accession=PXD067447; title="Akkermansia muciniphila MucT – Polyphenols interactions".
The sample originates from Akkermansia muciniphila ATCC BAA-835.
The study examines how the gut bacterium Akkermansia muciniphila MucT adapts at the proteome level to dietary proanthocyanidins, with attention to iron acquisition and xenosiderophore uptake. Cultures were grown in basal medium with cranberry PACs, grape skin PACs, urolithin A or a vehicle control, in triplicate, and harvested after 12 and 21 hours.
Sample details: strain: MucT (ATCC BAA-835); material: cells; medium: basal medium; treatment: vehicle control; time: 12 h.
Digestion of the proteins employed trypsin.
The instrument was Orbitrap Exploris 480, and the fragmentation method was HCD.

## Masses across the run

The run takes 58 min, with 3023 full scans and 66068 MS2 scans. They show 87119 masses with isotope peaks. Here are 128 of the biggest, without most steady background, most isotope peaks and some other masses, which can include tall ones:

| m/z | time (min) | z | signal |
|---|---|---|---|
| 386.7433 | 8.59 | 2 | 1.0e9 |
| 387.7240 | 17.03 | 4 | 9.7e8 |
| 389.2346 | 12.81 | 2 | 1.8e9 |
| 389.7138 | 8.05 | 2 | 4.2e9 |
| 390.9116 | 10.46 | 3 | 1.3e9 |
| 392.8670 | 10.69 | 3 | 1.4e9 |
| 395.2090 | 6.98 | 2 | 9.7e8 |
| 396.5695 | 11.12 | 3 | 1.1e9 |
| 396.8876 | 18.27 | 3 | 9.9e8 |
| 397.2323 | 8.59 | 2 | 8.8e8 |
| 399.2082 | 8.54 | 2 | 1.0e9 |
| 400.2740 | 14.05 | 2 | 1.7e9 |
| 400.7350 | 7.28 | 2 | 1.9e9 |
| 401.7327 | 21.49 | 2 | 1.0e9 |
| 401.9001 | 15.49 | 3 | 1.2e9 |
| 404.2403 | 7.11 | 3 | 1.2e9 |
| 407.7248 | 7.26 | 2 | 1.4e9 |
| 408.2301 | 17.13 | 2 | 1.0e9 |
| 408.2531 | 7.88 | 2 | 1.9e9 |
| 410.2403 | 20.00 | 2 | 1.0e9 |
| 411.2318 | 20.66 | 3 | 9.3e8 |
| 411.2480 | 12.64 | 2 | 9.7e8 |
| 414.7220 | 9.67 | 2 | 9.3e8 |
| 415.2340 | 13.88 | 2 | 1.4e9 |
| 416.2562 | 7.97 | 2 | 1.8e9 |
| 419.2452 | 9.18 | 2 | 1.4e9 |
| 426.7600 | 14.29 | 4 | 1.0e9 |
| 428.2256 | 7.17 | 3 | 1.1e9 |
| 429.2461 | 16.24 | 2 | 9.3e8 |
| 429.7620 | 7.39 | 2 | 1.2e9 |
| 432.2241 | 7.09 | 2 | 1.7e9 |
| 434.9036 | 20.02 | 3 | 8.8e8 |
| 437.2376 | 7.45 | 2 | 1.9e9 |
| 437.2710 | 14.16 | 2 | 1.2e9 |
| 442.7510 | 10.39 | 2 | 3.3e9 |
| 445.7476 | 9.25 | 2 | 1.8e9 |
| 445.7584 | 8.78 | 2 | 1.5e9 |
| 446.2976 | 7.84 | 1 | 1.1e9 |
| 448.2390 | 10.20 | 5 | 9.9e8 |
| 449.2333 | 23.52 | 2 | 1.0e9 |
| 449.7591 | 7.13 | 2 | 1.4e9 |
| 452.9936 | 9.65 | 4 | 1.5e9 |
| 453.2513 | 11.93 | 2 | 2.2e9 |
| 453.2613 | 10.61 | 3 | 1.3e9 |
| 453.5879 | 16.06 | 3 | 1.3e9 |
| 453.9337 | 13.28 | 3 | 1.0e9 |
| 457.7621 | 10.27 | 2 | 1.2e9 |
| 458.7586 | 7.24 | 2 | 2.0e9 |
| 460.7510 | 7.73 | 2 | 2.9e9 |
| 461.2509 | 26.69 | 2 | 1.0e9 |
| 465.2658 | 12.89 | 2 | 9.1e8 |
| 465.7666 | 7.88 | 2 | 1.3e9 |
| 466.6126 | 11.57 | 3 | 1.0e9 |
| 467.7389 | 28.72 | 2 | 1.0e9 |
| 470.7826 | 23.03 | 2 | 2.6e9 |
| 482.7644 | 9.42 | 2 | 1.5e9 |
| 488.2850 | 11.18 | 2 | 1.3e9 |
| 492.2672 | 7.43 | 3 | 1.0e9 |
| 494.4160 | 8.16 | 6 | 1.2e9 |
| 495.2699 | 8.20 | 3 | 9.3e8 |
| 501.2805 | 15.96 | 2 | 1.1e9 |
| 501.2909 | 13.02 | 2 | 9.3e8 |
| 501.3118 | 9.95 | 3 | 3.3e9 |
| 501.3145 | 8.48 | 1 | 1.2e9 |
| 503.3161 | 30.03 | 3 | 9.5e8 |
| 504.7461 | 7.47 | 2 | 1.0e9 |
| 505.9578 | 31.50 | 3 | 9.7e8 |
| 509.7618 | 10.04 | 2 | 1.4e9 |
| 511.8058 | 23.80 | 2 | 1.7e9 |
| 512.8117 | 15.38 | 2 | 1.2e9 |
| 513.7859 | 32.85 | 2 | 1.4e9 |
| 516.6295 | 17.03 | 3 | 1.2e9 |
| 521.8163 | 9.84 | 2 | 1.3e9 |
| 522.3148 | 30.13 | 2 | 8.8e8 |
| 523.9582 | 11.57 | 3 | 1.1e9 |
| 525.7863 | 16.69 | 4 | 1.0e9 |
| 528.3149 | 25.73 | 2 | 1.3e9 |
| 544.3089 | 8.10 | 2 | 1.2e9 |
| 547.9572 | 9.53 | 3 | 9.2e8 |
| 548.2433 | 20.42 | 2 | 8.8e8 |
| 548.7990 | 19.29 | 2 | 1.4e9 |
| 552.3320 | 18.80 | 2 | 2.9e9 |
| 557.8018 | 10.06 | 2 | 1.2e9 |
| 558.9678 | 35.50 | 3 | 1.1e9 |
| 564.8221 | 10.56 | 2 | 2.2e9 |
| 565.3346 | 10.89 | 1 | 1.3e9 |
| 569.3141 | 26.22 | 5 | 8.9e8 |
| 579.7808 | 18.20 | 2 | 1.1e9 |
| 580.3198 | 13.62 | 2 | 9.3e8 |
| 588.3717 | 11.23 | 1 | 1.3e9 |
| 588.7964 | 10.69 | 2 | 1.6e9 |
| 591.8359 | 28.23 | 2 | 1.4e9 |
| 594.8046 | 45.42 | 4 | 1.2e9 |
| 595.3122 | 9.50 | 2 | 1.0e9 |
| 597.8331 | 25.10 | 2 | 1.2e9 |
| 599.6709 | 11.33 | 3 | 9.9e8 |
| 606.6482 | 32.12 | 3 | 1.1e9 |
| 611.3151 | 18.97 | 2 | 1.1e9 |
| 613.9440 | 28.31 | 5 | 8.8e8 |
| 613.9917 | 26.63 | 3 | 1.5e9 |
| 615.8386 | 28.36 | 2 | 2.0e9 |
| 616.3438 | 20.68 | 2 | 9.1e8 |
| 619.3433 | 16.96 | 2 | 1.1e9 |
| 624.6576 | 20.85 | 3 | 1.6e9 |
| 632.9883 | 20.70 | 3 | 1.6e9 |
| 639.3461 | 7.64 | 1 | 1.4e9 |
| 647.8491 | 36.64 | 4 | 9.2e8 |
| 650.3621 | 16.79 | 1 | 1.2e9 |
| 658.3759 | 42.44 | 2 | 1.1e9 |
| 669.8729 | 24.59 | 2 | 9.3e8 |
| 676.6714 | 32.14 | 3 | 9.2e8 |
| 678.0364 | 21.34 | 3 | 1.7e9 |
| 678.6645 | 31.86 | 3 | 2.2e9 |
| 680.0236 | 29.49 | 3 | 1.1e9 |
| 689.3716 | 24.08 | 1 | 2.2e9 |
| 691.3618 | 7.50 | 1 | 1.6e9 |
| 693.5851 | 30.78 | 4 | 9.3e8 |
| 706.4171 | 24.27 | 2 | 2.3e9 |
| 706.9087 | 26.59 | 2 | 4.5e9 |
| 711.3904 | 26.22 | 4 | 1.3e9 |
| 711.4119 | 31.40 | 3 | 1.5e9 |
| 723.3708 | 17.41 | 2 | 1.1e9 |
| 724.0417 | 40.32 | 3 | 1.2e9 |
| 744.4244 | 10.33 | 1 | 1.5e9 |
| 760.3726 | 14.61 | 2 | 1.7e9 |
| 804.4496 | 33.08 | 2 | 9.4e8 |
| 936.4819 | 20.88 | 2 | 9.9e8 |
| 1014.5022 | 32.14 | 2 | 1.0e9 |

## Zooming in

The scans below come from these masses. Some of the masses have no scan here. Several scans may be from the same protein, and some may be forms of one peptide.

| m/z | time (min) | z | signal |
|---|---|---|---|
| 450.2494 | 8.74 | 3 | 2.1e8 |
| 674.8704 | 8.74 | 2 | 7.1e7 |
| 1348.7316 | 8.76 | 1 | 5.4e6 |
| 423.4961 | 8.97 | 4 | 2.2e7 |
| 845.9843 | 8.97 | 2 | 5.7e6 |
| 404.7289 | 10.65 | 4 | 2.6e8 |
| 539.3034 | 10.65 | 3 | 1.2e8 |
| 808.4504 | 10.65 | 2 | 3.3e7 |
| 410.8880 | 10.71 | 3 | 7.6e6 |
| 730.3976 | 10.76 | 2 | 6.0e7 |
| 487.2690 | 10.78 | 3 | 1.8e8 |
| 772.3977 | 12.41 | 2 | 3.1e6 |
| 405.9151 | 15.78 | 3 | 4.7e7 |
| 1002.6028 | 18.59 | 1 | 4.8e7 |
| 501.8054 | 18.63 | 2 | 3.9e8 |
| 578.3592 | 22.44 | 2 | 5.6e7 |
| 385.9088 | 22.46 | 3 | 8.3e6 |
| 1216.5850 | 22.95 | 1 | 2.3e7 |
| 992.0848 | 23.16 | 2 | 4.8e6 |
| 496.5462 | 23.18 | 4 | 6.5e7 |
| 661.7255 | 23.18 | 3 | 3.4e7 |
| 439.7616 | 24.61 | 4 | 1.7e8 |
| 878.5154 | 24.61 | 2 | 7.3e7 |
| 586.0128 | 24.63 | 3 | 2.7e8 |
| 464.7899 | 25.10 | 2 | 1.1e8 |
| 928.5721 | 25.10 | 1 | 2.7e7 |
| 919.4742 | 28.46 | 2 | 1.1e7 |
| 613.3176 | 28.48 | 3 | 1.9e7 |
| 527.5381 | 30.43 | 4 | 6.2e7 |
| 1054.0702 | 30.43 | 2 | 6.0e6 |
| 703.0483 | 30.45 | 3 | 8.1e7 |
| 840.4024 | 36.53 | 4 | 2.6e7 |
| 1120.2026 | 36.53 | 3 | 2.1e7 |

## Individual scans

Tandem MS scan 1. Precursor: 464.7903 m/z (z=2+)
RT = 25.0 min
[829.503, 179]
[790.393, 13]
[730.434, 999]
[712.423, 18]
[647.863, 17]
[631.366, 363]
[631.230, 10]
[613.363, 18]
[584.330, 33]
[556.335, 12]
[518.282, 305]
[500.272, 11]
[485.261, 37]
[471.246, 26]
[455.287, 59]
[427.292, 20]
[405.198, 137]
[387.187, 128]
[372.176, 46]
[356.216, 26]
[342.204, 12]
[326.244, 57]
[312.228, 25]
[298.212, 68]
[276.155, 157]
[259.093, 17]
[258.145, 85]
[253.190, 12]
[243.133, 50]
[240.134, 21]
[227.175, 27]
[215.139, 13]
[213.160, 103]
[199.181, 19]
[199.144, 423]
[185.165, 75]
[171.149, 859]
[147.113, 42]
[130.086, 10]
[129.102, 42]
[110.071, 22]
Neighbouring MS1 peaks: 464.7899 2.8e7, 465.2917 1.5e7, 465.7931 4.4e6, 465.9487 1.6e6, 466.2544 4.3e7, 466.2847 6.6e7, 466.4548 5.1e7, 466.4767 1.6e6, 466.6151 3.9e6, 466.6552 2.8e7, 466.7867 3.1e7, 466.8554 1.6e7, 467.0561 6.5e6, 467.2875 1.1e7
Interpreted peaks:
129.102 y1-18
130.086 y1-17
147.113 y1
171.149 a2
185.165 internal VL-28
199.144 b2
199.181 internal LL-28
213.160 internal VL
215.139 internal LE-28
227.175 internal LL
243.133 internal LE
258.145 y2-18
259.093 internal EE
276.155 y2
298.212 b3
312.228 internal VVL
326.244 internal VLL
356.216 internal LLE
372.176 internal LEE
387.187 y3-18
405.198 y3
455.287 internal VLLE
485.261 internal LLEE
500.272 y4-18
518.282 y4
631.366 y5
712.423 y6-18
730.434 y6
829.503 y7
Ranking:
1. VVVLLEEK | 99%

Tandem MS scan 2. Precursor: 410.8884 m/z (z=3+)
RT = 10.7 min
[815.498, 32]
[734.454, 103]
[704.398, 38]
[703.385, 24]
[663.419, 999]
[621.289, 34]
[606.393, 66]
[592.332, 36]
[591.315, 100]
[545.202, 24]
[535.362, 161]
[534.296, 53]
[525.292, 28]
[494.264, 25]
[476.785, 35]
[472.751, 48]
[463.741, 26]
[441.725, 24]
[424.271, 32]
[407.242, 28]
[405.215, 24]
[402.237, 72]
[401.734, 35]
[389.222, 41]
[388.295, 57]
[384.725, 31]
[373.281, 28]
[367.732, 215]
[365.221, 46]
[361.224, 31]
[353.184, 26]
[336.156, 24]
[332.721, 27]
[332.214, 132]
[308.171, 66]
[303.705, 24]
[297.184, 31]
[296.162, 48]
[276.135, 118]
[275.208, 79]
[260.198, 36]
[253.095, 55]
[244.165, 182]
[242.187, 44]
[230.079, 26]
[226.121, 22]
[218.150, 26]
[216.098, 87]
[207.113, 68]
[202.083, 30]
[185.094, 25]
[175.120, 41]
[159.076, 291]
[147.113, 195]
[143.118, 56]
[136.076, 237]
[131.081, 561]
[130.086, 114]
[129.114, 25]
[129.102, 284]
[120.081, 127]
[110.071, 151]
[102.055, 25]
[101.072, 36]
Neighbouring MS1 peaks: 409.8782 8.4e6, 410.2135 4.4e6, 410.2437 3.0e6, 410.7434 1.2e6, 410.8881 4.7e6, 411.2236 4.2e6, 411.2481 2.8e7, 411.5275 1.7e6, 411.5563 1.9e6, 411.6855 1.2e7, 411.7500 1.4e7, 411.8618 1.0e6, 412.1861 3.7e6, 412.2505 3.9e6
Interpreted peaks:
102.055 imm(E)
110.071 imm(H)
129.102 y1-18
130.086 y1-17
136.076 imm(Y)
147.113 y1
242.187 y2-18
260.198 y2
373.281 y3
405.215 parent-17(3+)
476.785 y8(2+)
525.292 y9-18(2+)
534.296 y9(2+)
545.202 b4
815.498 y7
Ranking:
1. YDHEANKLLK | 99%

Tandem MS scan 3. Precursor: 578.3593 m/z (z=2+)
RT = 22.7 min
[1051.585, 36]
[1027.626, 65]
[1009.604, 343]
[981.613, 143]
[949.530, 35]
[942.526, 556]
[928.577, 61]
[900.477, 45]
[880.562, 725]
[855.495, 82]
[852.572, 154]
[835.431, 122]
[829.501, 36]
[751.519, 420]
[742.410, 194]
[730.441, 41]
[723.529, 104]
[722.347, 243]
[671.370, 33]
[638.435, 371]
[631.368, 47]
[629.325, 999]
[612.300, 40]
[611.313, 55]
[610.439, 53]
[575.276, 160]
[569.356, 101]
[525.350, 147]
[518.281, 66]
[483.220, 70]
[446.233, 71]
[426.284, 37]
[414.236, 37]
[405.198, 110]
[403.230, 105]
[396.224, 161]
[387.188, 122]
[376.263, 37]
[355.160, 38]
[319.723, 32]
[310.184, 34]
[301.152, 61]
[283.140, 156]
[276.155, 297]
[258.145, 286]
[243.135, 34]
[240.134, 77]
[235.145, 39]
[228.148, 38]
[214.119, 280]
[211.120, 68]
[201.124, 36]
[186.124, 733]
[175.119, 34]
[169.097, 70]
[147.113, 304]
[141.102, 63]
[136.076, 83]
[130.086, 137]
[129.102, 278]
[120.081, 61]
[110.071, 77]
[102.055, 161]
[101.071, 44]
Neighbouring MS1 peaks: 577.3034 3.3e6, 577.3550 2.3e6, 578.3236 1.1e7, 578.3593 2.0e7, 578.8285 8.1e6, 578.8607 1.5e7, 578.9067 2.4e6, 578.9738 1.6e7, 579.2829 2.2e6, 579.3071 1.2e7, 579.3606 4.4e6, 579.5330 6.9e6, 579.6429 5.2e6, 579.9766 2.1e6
Relative to scan 1, this peptide measures about 227.14 Da heavier. Recurring here: that scan's y1, y2, y3, y4, y5, y6 and y7. Shifted by that mass: that scan's b2 to 426.284 (b4 here), b3 to 525.350 (b5 here).
Interpreted peaks:
102.055 imm(E)
129.102 y1-18
130.086 y1-17
147.113 y1
211.120 b2-17
228.148 b2
258.145 y2-18
276.155 y2
310.184 b3-17
319.723 b6(2+)
376.263 b7(2+)
387.188 y3-18
405.198 y3
426.284 b4
518.281 y4
525.350 b5
569.356 parent-18(2+)
610.439 a6
631.368 y5
638.435 b6
723.529 a7
730.441 y6
751.519 b7
829.501 y7
852.572 a8
880.562 b8
928.577 y8
981.613 a9
1009.604 b9
Ranking:
1. ARVVVLLEEK | 99%
Likely co-fragmented peptide: NVSLIPEGAQK/2 at m/z 578.32, with b2 214.119, b3 301.152, y4 403.230, b4 414.236, y6 629.325, y7 742.410, y8 855.495, y9 942.526

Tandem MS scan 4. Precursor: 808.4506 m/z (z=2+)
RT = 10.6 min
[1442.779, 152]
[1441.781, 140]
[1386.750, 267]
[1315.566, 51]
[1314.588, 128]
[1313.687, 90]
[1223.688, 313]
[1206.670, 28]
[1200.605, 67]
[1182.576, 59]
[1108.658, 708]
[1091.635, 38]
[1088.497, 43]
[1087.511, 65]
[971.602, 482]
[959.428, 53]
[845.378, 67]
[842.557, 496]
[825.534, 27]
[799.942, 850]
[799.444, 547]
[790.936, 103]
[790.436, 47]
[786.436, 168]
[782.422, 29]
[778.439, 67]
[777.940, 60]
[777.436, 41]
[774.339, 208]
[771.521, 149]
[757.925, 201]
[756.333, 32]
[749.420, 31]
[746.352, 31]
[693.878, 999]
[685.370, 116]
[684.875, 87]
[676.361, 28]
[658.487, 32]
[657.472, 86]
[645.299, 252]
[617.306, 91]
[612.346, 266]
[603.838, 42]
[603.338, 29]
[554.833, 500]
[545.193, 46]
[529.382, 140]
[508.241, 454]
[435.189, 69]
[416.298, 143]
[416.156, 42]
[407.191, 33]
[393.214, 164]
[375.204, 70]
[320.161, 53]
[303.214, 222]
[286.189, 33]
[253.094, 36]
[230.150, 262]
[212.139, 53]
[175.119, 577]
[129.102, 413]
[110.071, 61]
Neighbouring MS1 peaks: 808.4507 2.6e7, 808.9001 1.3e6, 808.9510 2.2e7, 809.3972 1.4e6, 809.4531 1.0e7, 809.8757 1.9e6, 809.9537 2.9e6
Interpreted peaks:
110.071 imm(H)
175.119 y1
212.139 b2-18
230.150 b2
253.094 internal DH
286.189 y2-17
303.214 y2
375.204 b3-18
393.214 b3
407.191 internal KYD
416.156 internal YDH
416.298 y3
508.241 b4
529.382 y4
554.833 y9(2+)
603.338 y10-18(2+)
603.838 y10-17(2+)
612.346 y10(2+)
617.306 a5
645.299 b5
657.472 y5
684.875 y11-18(2+)
685.370 y11-17(2+)
693.878 y11(2+)
746.352 a6
749.420 y12-17(2+)
756.333 b6-18
757.925 y12(2+)
771.521 y6
774.339 b6
799.444 parent-18(2+)
799.942 parent-17(2+)
825.534 y7-17
842.557 y7
845.378 b7
959.428 b8
971.602 y8
1087.511 b9
1091.635 y9-17
1108.658 y9
1200.605 b10
1206.670 y10-17
1223.688 y10
1313.687 b11
1386.750 y11
1441.781 b12
1442.779 b12 iso1
Ranking:
1. TKYDHEANKLLKR | 99%

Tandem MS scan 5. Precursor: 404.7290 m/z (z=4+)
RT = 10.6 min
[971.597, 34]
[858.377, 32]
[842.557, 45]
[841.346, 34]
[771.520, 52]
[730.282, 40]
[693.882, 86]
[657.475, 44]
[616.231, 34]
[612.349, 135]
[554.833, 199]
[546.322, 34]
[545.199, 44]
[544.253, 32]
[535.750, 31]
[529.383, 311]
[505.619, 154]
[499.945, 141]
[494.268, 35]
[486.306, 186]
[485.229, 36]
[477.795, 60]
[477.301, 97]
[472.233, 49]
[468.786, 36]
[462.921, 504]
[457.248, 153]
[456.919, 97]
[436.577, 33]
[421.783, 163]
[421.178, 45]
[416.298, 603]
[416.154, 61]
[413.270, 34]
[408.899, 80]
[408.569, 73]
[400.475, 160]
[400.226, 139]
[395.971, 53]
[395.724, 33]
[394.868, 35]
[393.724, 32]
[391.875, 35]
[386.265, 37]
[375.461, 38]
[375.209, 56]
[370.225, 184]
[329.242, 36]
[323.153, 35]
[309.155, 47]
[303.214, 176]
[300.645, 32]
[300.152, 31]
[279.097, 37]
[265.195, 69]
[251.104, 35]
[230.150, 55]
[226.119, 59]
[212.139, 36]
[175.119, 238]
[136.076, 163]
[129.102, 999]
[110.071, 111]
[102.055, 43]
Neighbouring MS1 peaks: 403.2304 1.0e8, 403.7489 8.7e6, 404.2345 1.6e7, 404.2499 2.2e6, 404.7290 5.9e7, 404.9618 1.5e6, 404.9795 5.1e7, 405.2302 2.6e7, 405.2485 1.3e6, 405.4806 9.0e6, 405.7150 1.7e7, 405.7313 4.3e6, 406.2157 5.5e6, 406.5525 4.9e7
The same neutral mass as scan 4, at another charge and at about the same time. Recurring here: that scan's y4, y5, y6, y7, y8, y9(2+), y10(2+) and y11(2+).
Interpreted peaks:
102.055 imm(E)
110.071 imm(H)
136.076 imm(Y)
175.119 y1
212.139 b2-18
230.150 b2
251.104 internal YD-28
265.195 y4(2+)
279.097 internal YD
303.214 y2
323.153 b5(2+)
329.242 y5(2+)
370.225 y9(3+)
386.265 y6(2+)
400.226 parent-18(4+)
400.475 parent-17(4+)
408.569 y10(3+)
408.899 y10(3+) iso1
413.270 y7-17(2+)
416.154 internal YDH
416.298 y3
421.783 y7(2+)
462.921 y11(3+)
477.301 y8-18(2+)
477.795 y8-17(2+)
486.306 y8(2+)
505.619 y12(3+)
529.383 y4
535.750 b9-17(2+)
544.253 internal KYDH
545.199 internal YDHE
546.322 y9-17(2+)
554.833 y9(2+)
612.349 y10(2+)
657.475 y5
693.882 y11(2+)
771.520 y6
842.557 y7
971.597 y8
Ranking:
1. TKYDHEANKLLKR | 99%

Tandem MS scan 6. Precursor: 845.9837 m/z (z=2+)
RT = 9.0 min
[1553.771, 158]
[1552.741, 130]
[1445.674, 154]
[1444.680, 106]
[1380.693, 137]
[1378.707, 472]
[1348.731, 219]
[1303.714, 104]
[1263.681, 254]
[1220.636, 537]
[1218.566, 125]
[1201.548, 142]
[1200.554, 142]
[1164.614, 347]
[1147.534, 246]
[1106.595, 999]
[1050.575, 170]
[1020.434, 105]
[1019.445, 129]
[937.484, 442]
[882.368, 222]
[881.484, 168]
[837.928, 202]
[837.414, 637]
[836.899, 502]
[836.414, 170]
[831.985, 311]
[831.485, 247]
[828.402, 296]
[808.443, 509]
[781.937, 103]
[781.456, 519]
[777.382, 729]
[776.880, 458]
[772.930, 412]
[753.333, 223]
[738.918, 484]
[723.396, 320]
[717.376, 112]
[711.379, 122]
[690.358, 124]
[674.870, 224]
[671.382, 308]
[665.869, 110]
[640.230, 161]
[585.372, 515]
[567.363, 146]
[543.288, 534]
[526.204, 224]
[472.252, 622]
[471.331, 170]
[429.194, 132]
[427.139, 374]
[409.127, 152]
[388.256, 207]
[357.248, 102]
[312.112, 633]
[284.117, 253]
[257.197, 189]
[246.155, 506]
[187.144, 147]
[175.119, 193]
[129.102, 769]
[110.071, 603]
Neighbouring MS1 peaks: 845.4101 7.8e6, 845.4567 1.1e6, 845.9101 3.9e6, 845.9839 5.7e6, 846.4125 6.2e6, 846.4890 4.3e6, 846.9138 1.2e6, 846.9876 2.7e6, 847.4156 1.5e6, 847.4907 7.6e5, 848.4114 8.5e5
Interpreted peaks:
110.071 imm(H)
129.102 y1-18
187.144 a2
388.256 y4
471.331 b4
567.363 b5-18
585.372 b5
665.869 y13-18(2+)
674.870 y13(2+)
711.379 y7
723.396 b14(2+)
738.918 y14(2+)
772.930 b15(2+)
881.484 y9
1106.595 y11
1220.636 y12
1303.714 b12
1348.731 y13
Ranking:
1. TIKKNPQGLAHDAAVK | 99%

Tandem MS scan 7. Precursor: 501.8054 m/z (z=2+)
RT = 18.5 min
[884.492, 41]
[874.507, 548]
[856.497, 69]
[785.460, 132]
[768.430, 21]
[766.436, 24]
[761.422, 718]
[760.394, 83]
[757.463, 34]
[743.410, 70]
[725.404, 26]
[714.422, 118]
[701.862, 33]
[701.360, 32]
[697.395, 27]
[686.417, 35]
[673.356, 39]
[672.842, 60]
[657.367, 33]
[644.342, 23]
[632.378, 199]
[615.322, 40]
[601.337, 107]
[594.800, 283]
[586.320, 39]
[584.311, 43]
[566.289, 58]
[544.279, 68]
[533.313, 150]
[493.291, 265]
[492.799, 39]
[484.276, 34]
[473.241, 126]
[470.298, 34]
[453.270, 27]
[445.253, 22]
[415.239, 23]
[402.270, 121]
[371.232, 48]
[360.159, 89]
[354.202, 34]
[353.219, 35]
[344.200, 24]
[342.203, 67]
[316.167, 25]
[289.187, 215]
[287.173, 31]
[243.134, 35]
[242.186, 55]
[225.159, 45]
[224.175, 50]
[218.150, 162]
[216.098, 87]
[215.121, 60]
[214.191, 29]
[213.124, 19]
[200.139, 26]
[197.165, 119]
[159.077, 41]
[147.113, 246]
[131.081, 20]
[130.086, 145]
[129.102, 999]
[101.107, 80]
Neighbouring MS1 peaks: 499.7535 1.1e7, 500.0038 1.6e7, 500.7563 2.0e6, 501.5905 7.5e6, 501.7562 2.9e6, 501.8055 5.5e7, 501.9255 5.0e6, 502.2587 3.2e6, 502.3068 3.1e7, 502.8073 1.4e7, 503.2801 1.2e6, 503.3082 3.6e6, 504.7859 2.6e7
Interpreted peaks:
101.107 a1
129.102 y1-18
130.086 y1-17
147.113 y1
200.139 y2-18
214.191 a2
218.150 y2
224.175 b2-18
225.159 b2-17
242.186 b2
243.134 internal LE
289.187 y3
316.167 internal MIA
342.203 internal LEV
344.200 internal VMI
353.219 b3-18
354.202 b3-17
360.159 internal EVM
371.232 b3
402.270 y4
415.239 internal VMIA
453.270 b4-17
470.298 b4
473.241 internal LEVM
492.799 parent-18(2+)
493.291 parent-17(2+)
533.313 y5
584.311 b5-17
601.337 b5
632.378 y6
697.395 b6-17
714.422 b6
743.410 y7-18
757.463 a7
761.422 y7
768.430 b7-17
785.460 b7
856.497 b8
874.507 y8
Ranking:
1. KLEVMIAAK | 99%

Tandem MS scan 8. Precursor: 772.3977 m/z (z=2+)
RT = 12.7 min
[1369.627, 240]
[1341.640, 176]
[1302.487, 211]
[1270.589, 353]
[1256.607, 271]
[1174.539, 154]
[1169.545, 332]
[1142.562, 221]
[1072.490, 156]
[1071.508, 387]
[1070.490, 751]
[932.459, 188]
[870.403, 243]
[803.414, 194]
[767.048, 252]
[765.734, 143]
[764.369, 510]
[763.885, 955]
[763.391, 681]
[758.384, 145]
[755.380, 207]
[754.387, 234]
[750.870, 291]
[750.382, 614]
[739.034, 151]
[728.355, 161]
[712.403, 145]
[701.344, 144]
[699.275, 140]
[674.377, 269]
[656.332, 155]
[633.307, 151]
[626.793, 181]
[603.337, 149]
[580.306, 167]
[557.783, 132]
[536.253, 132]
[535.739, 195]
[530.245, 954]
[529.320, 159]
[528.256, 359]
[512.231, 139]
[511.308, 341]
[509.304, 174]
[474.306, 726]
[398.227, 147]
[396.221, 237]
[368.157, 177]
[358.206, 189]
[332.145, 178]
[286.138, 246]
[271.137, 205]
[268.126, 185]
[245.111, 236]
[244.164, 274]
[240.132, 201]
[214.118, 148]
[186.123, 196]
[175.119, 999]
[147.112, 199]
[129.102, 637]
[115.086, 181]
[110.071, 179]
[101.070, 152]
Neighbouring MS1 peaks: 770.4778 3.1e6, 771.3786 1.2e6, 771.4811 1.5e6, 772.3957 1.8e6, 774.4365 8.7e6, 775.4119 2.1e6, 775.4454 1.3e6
Interpreted peaks:
101.070 imm(Q)
115.086 a2
175.119 y1
271.137 b3
358.206 y3-17
368.157 b4-17
474.306 y4
535.739 b10(2+)
580.306 y10(2+)
603.337 y5
626.793 b12-18(2+)
674.377 y6
701.344 y12(2+)
728.355 y13-17(2+)
763.391 parent-18(2+)
763.885 parent-17(2+)
803.414 y7
870.403 b8
932.459 y8
1070.490 b10
1142.562 y10-17
1169.545 b11
1256.607 y11-17
1270.589 b12
Ranking:
1. AAQNAREEAEVTVR | 99%

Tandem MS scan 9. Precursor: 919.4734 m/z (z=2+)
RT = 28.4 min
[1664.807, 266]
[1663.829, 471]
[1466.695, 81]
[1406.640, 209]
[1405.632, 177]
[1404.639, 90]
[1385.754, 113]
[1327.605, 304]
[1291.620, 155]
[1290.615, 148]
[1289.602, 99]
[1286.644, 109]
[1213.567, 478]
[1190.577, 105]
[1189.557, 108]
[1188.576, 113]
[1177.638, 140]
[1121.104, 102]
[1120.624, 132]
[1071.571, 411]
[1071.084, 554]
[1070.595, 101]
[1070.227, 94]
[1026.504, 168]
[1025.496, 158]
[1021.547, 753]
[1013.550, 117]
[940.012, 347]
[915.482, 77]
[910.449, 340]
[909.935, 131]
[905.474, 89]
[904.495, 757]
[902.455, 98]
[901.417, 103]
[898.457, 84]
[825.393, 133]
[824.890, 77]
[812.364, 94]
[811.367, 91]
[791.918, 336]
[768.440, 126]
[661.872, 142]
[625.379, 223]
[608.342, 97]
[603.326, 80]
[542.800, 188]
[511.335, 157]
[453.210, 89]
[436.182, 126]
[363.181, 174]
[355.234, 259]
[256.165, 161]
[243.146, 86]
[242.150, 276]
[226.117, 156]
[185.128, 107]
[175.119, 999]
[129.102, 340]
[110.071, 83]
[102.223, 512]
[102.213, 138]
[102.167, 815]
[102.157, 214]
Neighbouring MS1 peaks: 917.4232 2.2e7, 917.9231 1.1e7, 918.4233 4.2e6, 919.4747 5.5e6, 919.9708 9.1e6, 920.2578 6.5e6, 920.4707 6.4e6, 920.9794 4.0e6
Interpreted peaks:
175.119 y1
185.128 b2
256.165 b3
355.234 b4
436.182 y3-17
453.210 y3
511.335 b5
542.800 b10(2+)
625.379 b6
825.393 y7
1013.550 b9
1213.567 y10
1327.605 y11
1466.695 y12-17
1663.829 b15
Ranking:
1. ALAVRNPYQAMAVYDR | 99%

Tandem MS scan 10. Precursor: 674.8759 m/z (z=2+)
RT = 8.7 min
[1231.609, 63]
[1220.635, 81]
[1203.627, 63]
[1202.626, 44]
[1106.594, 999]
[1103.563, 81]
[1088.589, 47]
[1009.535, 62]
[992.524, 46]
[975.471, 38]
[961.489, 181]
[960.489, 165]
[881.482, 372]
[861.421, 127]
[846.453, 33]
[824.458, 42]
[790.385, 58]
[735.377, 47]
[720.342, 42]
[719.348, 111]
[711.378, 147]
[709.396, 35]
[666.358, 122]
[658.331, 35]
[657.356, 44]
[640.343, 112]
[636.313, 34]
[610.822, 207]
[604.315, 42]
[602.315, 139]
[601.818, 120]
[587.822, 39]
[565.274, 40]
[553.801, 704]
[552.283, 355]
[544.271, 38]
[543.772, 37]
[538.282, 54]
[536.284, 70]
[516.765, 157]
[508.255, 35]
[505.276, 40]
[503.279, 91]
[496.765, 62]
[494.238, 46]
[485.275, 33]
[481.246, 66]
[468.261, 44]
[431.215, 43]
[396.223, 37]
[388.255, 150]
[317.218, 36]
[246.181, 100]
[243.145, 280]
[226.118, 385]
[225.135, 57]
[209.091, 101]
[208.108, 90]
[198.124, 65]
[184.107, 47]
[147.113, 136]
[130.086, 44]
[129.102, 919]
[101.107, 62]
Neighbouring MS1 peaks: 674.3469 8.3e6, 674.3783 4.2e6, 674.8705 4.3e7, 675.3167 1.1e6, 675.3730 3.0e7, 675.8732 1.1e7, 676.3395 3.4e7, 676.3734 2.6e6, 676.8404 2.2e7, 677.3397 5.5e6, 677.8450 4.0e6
Relative to scan 6, this peptide measures about 342.22 Da lighter. The peaks in common include that scan's y4, y7, y9, y11 and y12. Moved by the same mass, divided by the ion's charge: scan 6's b12 to 961.489 (b9 here), b14(2+) to 552.283 (b11(2+) here), b15(2+) to 601.818 (b12(2+) here).
Interpreted peaks:
101.107 a1
129.102 y1-18
130.086 y1-17
147.113 y1
225.135 b2-18
226.118 b2-17
243.145 b2
246.181 y2
317.218 y3
388.255 y4
396.223 internal PQGL
468.261 b4
481.246 b9(2+)
485.275 y5-18
496.765 y10-17(2+)
503.279 y5
505.276 y10(2+)
508.255 b5-17
516.765 b10(2+)
543.772 b11-17(2+)
544.271 b11-17(2+) iso1
552.283 b11(2+)
553.801 y11(2+)
601.818 b12(2+)
602.315 y12-17(2+)
604.315 internal PQGLAH
610.822 y12(2+)
640.343 y6
666.358 parent-17(2+)
709.396 b7
711.378 y7
824.458 y8
846.453 b8
881.482 y9
961.489 b9
992.524 y10-17
1009.535 y10
1088.589 y11-18
1103.563 b11
1106.594 y11
1202.626 b12
1203.627 b12 iso1
1220.635 y12
Ranking:
1. KNPQGLAHDAAVK | 90%

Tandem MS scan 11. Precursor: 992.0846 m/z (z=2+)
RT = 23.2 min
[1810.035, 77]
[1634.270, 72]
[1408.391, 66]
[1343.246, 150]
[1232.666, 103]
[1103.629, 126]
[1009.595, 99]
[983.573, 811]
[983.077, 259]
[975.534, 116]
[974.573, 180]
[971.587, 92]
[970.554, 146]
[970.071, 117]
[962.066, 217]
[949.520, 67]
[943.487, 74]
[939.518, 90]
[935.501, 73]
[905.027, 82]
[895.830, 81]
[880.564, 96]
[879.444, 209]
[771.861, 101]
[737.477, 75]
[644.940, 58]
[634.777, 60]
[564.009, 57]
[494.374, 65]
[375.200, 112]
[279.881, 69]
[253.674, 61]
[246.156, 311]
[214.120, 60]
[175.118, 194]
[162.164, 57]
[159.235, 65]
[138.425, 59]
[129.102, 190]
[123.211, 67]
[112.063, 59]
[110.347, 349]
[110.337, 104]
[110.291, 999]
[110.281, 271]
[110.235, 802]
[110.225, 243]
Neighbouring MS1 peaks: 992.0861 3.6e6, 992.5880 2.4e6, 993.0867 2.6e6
Relative to scan 3, this peptide measures about 827.45 Da heavier. The peaks in common include scan 3's b8 and b9. Shifted by that mass: scan 3's y1 to 974.573 (y8 here), y3 to 1232.666 (y10 here).
Interpreted peaks:
175.118 y1
246.156 y2
375.200 y3
880.564 b8
905.027 b16(2+)
974.573 y8
983.077 parent-18(2+)
983.573 parent-17(2+)
1009.595 b9
1232.666 y10
Ranking:
1. ARVVVLLEEKKLTEEAR | 90%

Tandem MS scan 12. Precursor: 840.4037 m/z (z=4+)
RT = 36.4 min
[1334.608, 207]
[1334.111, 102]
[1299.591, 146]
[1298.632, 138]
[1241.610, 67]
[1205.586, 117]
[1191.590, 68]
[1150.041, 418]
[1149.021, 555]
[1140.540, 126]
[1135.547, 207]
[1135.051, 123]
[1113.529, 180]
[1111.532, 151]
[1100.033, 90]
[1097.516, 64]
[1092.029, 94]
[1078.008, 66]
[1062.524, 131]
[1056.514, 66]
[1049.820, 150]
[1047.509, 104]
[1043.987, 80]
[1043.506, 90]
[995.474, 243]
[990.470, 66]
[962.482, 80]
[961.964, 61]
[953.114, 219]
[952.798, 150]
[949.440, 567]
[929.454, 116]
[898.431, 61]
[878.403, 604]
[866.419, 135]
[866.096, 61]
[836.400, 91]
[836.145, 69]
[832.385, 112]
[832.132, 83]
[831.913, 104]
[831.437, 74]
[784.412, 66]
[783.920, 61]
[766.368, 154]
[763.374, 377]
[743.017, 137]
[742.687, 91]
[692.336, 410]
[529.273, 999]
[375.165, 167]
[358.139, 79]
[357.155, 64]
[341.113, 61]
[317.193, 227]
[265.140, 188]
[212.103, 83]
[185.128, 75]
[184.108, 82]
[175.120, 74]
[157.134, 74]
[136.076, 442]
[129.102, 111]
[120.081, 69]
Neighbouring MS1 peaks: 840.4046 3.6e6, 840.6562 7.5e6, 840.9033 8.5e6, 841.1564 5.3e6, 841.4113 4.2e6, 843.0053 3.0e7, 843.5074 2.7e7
Interpreted peaks:
136.076 imm(Y)
157.134 internal AL-28
175.120 y1
184.108 a2
185.128 internal AL
212.103 b2
265.140 y5(2+)
317.193 y3
357.155 b3-18
358.139 b3-17
375.165 b3
529.273 y5
692.336 y6
742.687 b20(3+)
743.017 b20(3+) iso1
763.374 y7
766.368 b21(3+)
836.145 parent-17(4+)
836.400 parent-17(4+) iso1
878.403 y8
949.440 y9
952.798 y27(3+)
995.474 y28(3+)
1062.524 y10
1078.008 b19(2+)
1113.529 b20(2+)
1140.540 b21-17(2+)
1205.586 b22(2+)
1298.632 b24(2+)
Ranking:
1. NPYQAMAVYDRLRDGYPGSAALADAYPDAAR | 90%

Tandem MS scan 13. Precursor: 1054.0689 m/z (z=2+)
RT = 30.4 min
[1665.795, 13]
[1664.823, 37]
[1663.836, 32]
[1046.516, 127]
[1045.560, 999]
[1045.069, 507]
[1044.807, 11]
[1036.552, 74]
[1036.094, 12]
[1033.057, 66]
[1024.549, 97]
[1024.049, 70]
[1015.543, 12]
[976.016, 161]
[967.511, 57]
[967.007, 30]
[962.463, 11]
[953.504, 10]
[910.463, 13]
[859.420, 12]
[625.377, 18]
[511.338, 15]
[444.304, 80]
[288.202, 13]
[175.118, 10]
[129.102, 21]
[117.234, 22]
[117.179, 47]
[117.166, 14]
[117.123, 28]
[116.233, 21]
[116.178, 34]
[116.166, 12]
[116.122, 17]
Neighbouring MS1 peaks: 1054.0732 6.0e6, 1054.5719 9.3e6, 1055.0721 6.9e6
Against scan 9, the neutral mass is about 269.19 Da heavier. The peaks in common include that scan's b5, b6, b15 and y1.
Interpreted peaks:
175.118 y1
288.202 y2
444.304 y3
511.338 b5
625.377 b6
910.463 b16(2+)
953.504 y16-17(2+)
967.007 b17(2+)
967.511 b17(2+) iso1
1045.069 parent-18(2+)
1045.560 parent-17(2+)
1663.836 b15
Ranking:
1. ALAVRNPYQAMAVYDRLR | 90%

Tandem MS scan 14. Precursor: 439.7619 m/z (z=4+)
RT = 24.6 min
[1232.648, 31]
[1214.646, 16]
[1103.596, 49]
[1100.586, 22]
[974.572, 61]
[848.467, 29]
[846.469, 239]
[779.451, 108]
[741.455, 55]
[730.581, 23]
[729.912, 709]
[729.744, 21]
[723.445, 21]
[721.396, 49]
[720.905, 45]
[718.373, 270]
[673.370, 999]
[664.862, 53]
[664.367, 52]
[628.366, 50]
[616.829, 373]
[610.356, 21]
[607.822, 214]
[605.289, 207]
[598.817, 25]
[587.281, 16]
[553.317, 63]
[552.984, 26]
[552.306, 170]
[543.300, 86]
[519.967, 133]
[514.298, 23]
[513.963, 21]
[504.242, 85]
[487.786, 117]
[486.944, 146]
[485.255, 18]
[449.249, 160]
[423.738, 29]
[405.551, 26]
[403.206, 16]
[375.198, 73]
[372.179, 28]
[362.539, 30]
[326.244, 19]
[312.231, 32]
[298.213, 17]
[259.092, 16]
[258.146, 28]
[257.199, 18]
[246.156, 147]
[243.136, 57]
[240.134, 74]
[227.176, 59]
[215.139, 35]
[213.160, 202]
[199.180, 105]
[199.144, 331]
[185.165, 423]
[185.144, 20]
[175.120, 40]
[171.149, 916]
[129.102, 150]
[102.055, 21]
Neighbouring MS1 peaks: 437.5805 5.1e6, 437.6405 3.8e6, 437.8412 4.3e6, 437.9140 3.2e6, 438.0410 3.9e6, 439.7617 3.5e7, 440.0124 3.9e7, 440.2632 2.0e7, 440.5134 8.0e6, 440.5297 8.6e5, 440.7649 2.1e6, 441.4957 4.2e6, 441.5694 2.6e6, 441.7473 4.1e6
Relative to scan 11, this peptide measures about 227.14 Da lighter. Shared peaks include that scan's y1, y2, y3, y8 and y10.
Interpreted peaks:
102.055 imm(E)
171.149 a2
175.120 y1
185.165 internal VL-28
199.144 b2
199.180 internal LL-28
213.160 internal VL
215.139 internal LT
227.176 internal LL
240.134 internal EK-18
243.136 internal LE
246.156 y2
257.199 internal KK
258.146 internal EK
259.092 internal EE
298.213 b3
312.231 internal VVL
326.244 internal VLL
372.179 internal LEE
375.198 y3
423.738 y7(2+)
449.249 y11(3+)
486.944 y12(3+)
487.786 y8(2+)
504.242 y4
519.967 y13(3+)
543.300 y9-18(2+)
552.306 y9(2+)
552.984 y14(3+)
587.281 y5-18
605.289 y5
607.822 y10-18(2+)
616.829 y10(2+)
664.367 y11-18(2+)
664.862 y11-17(2+)
673.370 y11(2+)
718.373 y6
720.905 y12-18(2+)
721.396 y12-17(2+)
729.912 y12(2+)
779.451 y13(2+)
846.469 y7
974.572 y8
1103.596 y9
1214.646 y10-18
1232.648 y10
Ranking:
1. VVVLLEEKKLTEEAR | 99%

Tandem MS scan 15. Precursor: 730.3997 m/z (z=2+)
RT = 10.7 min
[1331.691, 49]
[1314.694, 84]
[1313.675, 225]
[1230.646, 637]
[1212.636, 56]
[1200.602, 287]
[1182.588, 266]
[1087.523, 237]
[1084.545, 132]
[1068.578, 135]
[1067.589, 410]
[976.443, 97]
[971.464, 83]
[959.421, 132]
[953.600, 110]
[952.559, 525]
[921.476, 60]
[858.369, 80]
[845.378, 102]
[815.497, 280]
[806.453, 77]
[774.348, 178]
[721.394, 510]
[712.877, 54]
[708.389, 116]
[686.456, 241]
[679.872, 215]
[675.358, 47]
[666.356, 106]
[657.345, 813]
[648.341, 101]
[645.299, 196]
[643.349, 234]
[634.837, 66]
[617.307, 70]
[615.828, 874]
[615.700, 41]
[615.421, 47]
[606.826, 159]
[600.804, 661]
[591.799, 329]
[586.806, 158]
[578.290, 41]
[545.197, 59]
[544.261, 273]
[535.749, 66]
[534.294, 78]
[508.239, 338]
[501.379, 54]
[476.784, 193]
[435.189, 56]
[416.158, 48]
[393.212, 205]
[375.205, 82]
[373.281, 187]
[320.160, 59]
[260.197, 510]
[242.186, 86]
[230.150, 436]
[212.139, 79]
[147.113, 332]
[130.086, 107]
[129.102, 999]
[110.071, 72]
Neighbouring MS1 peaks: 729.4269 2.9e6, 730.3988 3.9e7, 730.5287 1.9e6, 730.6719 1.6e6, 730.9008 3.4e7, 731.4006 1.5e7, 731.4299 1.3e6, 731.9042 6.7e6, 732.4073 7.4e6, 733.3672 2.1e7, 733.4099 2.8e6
Relative to scan 4, this peptide measures about 156.10 Da lighter. Recurring here: that scan's b4, b5, b6, b7, b8, b9, b10 and b11. Shifted by that mass: scan 4's y2 to 147.113 (y1 here), y3 to 260.197 (y2 here), y4 to 373.281 (y3 here), y5 to 501.379 (y4 here), y6 to 615.421 (y5 here).
Interpreted peaks:
110.071 imm(H)
129.102 y1-18
130.086 y1-17
147.113 y1
212.139 b2-18
230.150 b2
242.186 y2-18
260.197 y2
373.281 y3
375.205 b3-18
393.212 b3
416.158 internal YDH
476.784 y8(2+)
501.379 y4
508.239 b4
534.294 y9(2+)
535.749 b9-17(2+)
544.261 b9(2+)
545.197 internal YDHE
591.799 b10-18(2+)
600.804 b10(2+)
606.826 y10-18(2+)
615.421 y5
615.828 y10(2+)
617.307 a5
645.299 b5
648.341 b11-18(2+)
657.345 b11(2+)
679.872 y11(2+)
686.456 y6
721.394 parent-18(2+)
774.348 b6
815.497 y7
845.378 b7
952.559 y8
959.421 b8
1067.589 y9
1087.523 b9
1182.588 b10-18
1200.602 b10
1212.636 y10-18
1230.646 y10
1313.675 b11
Ranking:
1. TKYDHEANKLLK | 99%

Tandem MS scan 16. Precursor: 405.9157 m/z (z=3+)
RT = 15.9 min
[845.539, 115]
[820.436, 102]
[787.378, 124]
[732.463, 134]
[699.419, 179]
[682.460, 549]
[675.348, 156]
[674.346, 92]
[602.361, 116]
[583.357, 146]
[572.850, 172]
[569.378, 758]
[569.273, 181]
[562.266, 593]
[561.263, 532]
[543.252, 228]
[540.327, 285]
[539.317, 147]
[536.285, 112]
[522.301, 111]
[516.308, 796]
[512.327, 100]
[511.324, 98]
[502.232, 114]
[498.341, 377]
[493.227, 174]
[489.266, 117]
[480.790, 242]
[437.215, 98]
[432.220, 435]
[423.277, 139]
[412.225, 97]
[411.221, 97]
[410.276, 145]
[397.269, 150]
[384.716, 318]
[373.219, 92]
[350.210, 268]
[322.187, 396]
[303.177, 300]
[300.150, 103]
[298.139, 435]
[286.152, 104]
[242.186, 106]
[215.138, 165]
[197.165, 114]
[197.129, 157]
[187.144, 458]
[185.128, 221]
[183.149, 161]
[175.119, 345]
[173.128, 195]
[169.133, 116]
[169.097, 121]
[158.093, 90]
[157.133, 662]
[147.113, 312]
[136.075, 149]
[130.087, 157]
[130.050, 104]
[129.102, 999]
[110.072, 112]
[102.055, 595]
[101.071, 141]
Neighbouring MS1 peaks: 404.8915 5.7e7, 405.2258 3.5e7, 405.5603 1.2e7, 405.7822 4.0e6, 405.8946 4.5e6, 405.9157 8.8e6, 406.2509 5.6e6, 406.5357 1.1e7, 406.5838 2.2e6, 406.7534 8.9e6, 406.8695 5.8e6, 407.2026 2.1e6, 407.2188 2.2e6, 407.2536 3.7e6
Interpreted peaks:
129.102 y1-18
130.087 y1-17
147.113 y1
157.133 a2
185.128 b2
423.277 y7(2+)
480.790 y8(2+)
516.308 y9(2+)
572.850 y10(2+)
732.463 y6
845.539 y7
Ranking:
1. ALADLDKTIKK | 99%
Likely co-fragmented peptide: KLAPLIR/2 at m/z 405.78, with y1 175.119, b2 242.186, b4 410.276, y4 498.341, y5 569.378, y6 682.460

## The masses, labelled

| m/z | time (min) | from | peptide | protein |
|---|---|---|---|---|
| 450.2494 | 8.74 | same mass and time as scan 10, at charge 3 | KNPQGLAHDAAVK | Uncharacterized protein (B2UL22) |
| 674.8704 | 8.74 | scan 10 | KNPQGLAHDAAVK | Uncharacterized protein (B2UL22) |
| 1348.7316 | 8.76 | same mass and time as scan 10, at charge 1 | KNPQGLAHDAAVK | Uncharacterized protein (B2UL22) |
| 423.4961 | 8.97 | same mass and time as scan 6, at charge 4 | TIKKNPQGLAHDAAVK | Uncharacterized protein (B2UL22) |
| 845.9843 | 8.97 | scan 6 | TIKKNPQGLAHDAAVK | Uncharacterized protein (B2UL22) |
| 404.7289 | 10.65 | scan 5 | TKYDHEANKLLKR | Uncharacterized protein (B2UL22) |
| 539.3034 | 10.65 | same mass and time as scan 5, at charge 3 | TKYDHEANKLLKR | Uncharacterized protein (B2UL22) |
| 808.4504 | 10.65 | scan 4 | TKYDHEANKLLKR | Uncharacterized protein (B2UL22) |
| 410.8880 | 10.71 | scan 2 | YDHEANKLLK | Uncharacterized protein (B2UL22) |
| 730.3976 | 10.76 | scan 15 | TKYDHEANKLLK | Uncharacterized protein (B2UL22) |
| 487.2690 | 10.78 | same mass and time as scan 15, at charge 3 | TKYDHEANKLLK | Uncharacterized protein (B2UL22) |
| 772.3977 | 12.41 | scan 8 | AAQNAREEAEVTVR | Uncharacterized protein (B2UL22) |
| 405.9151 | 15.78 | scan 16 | ALADLDKTIKK | Uncharacterized protein (B2UL22) |
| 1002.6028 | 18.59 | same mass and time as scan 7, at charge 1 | KLEVMIAAK | Uncharacterized protein (B2UL22) |
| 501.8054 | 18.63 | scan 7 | KLEVMIAAK | Uncharacterized protein (B2UL22) |
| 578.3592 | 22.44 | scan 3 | ARVVVLLEEK | Uncharacterized protein (B2UL22) |
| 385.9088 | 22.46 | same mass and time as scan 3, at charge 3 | ARVVVLLEEK | Uncharacterized protein (B2UL22) |
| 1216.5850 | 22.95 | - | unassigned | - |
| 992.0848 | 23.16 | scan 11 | ARVVVLLEEKKLTEEAR | Uncharacterized protein (B2UL22) |
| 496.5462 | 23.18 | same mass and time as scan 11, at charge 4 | ARVVVLLEEKKLTEEAR | Uncharacterized protein (B2UL22) |
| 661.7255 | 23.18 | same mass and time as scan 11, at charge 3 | ARVVVLLEEKKLTEEAR | Uncharacterized protein (B2UL22) |
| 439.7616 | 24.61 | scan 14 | VVVLLEEKKLTEEAR | Uncharacterized protein (B2UL22) |
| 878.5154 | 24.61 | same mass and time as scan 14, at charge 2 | VVVLLEEKKLTEEAR | Uncharacterized protein (B2UL22) |
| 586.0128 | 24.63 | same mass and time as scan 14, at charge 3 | VVVLLEEKKLTEEAR | Uncharacterized protein (B2UL22) |
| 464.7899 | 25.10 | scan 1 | VVVLLEEK | Uncharacterized protein (B2UL22) |
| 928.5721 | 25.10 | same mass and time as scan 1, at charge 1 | VVVLLEEK | Uncharacterized protein (B2UL22) |
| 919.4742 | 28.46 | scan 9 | ALAVRNPYQAMAVYDR | Uncharacterized protein (B2UL22) |
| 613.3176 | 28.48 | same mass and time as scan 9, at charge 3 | ALAVRNPYQAMAVYDR | Uncharacterized protein (B2UL22) |
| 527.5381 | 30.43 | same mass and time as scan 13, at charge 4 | ALAVRNPYQAMAVYDRLR | Uncharacterized protein (B2UL22) |
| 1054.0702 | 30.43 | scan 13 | ALAVRNPYQAMAVYDRLR | Uncharacterized protein (B2UL22) |
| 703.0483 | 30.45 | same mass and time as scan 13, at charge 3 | ALAVRNPYQAMAVYDRLR | Uncharacterized protein (B2UL22) |
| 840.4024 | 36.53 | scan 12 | NPYQAMAVYDRLRDGYPGSAALADAYPDAAR | Uncharacterized protein (B2UL22) |
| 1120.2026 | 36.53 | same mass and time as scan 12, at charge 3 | NPYQAMAVYDRLRDGYPGSAALADAYPDAAR | Uncharacterized protein (B2UL22) |

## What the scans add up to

- Scans 1, 2, 3, 4, 5, 6, 7, 8, 9, 10, 11, 12, 13, 14, 15 and 16: 15 peptides of Uncharacterized protein (Amuc_1473, B2UL22). These scans cover residues 97-119, 122-165, 168-203 and 211-219 of its 408 residues.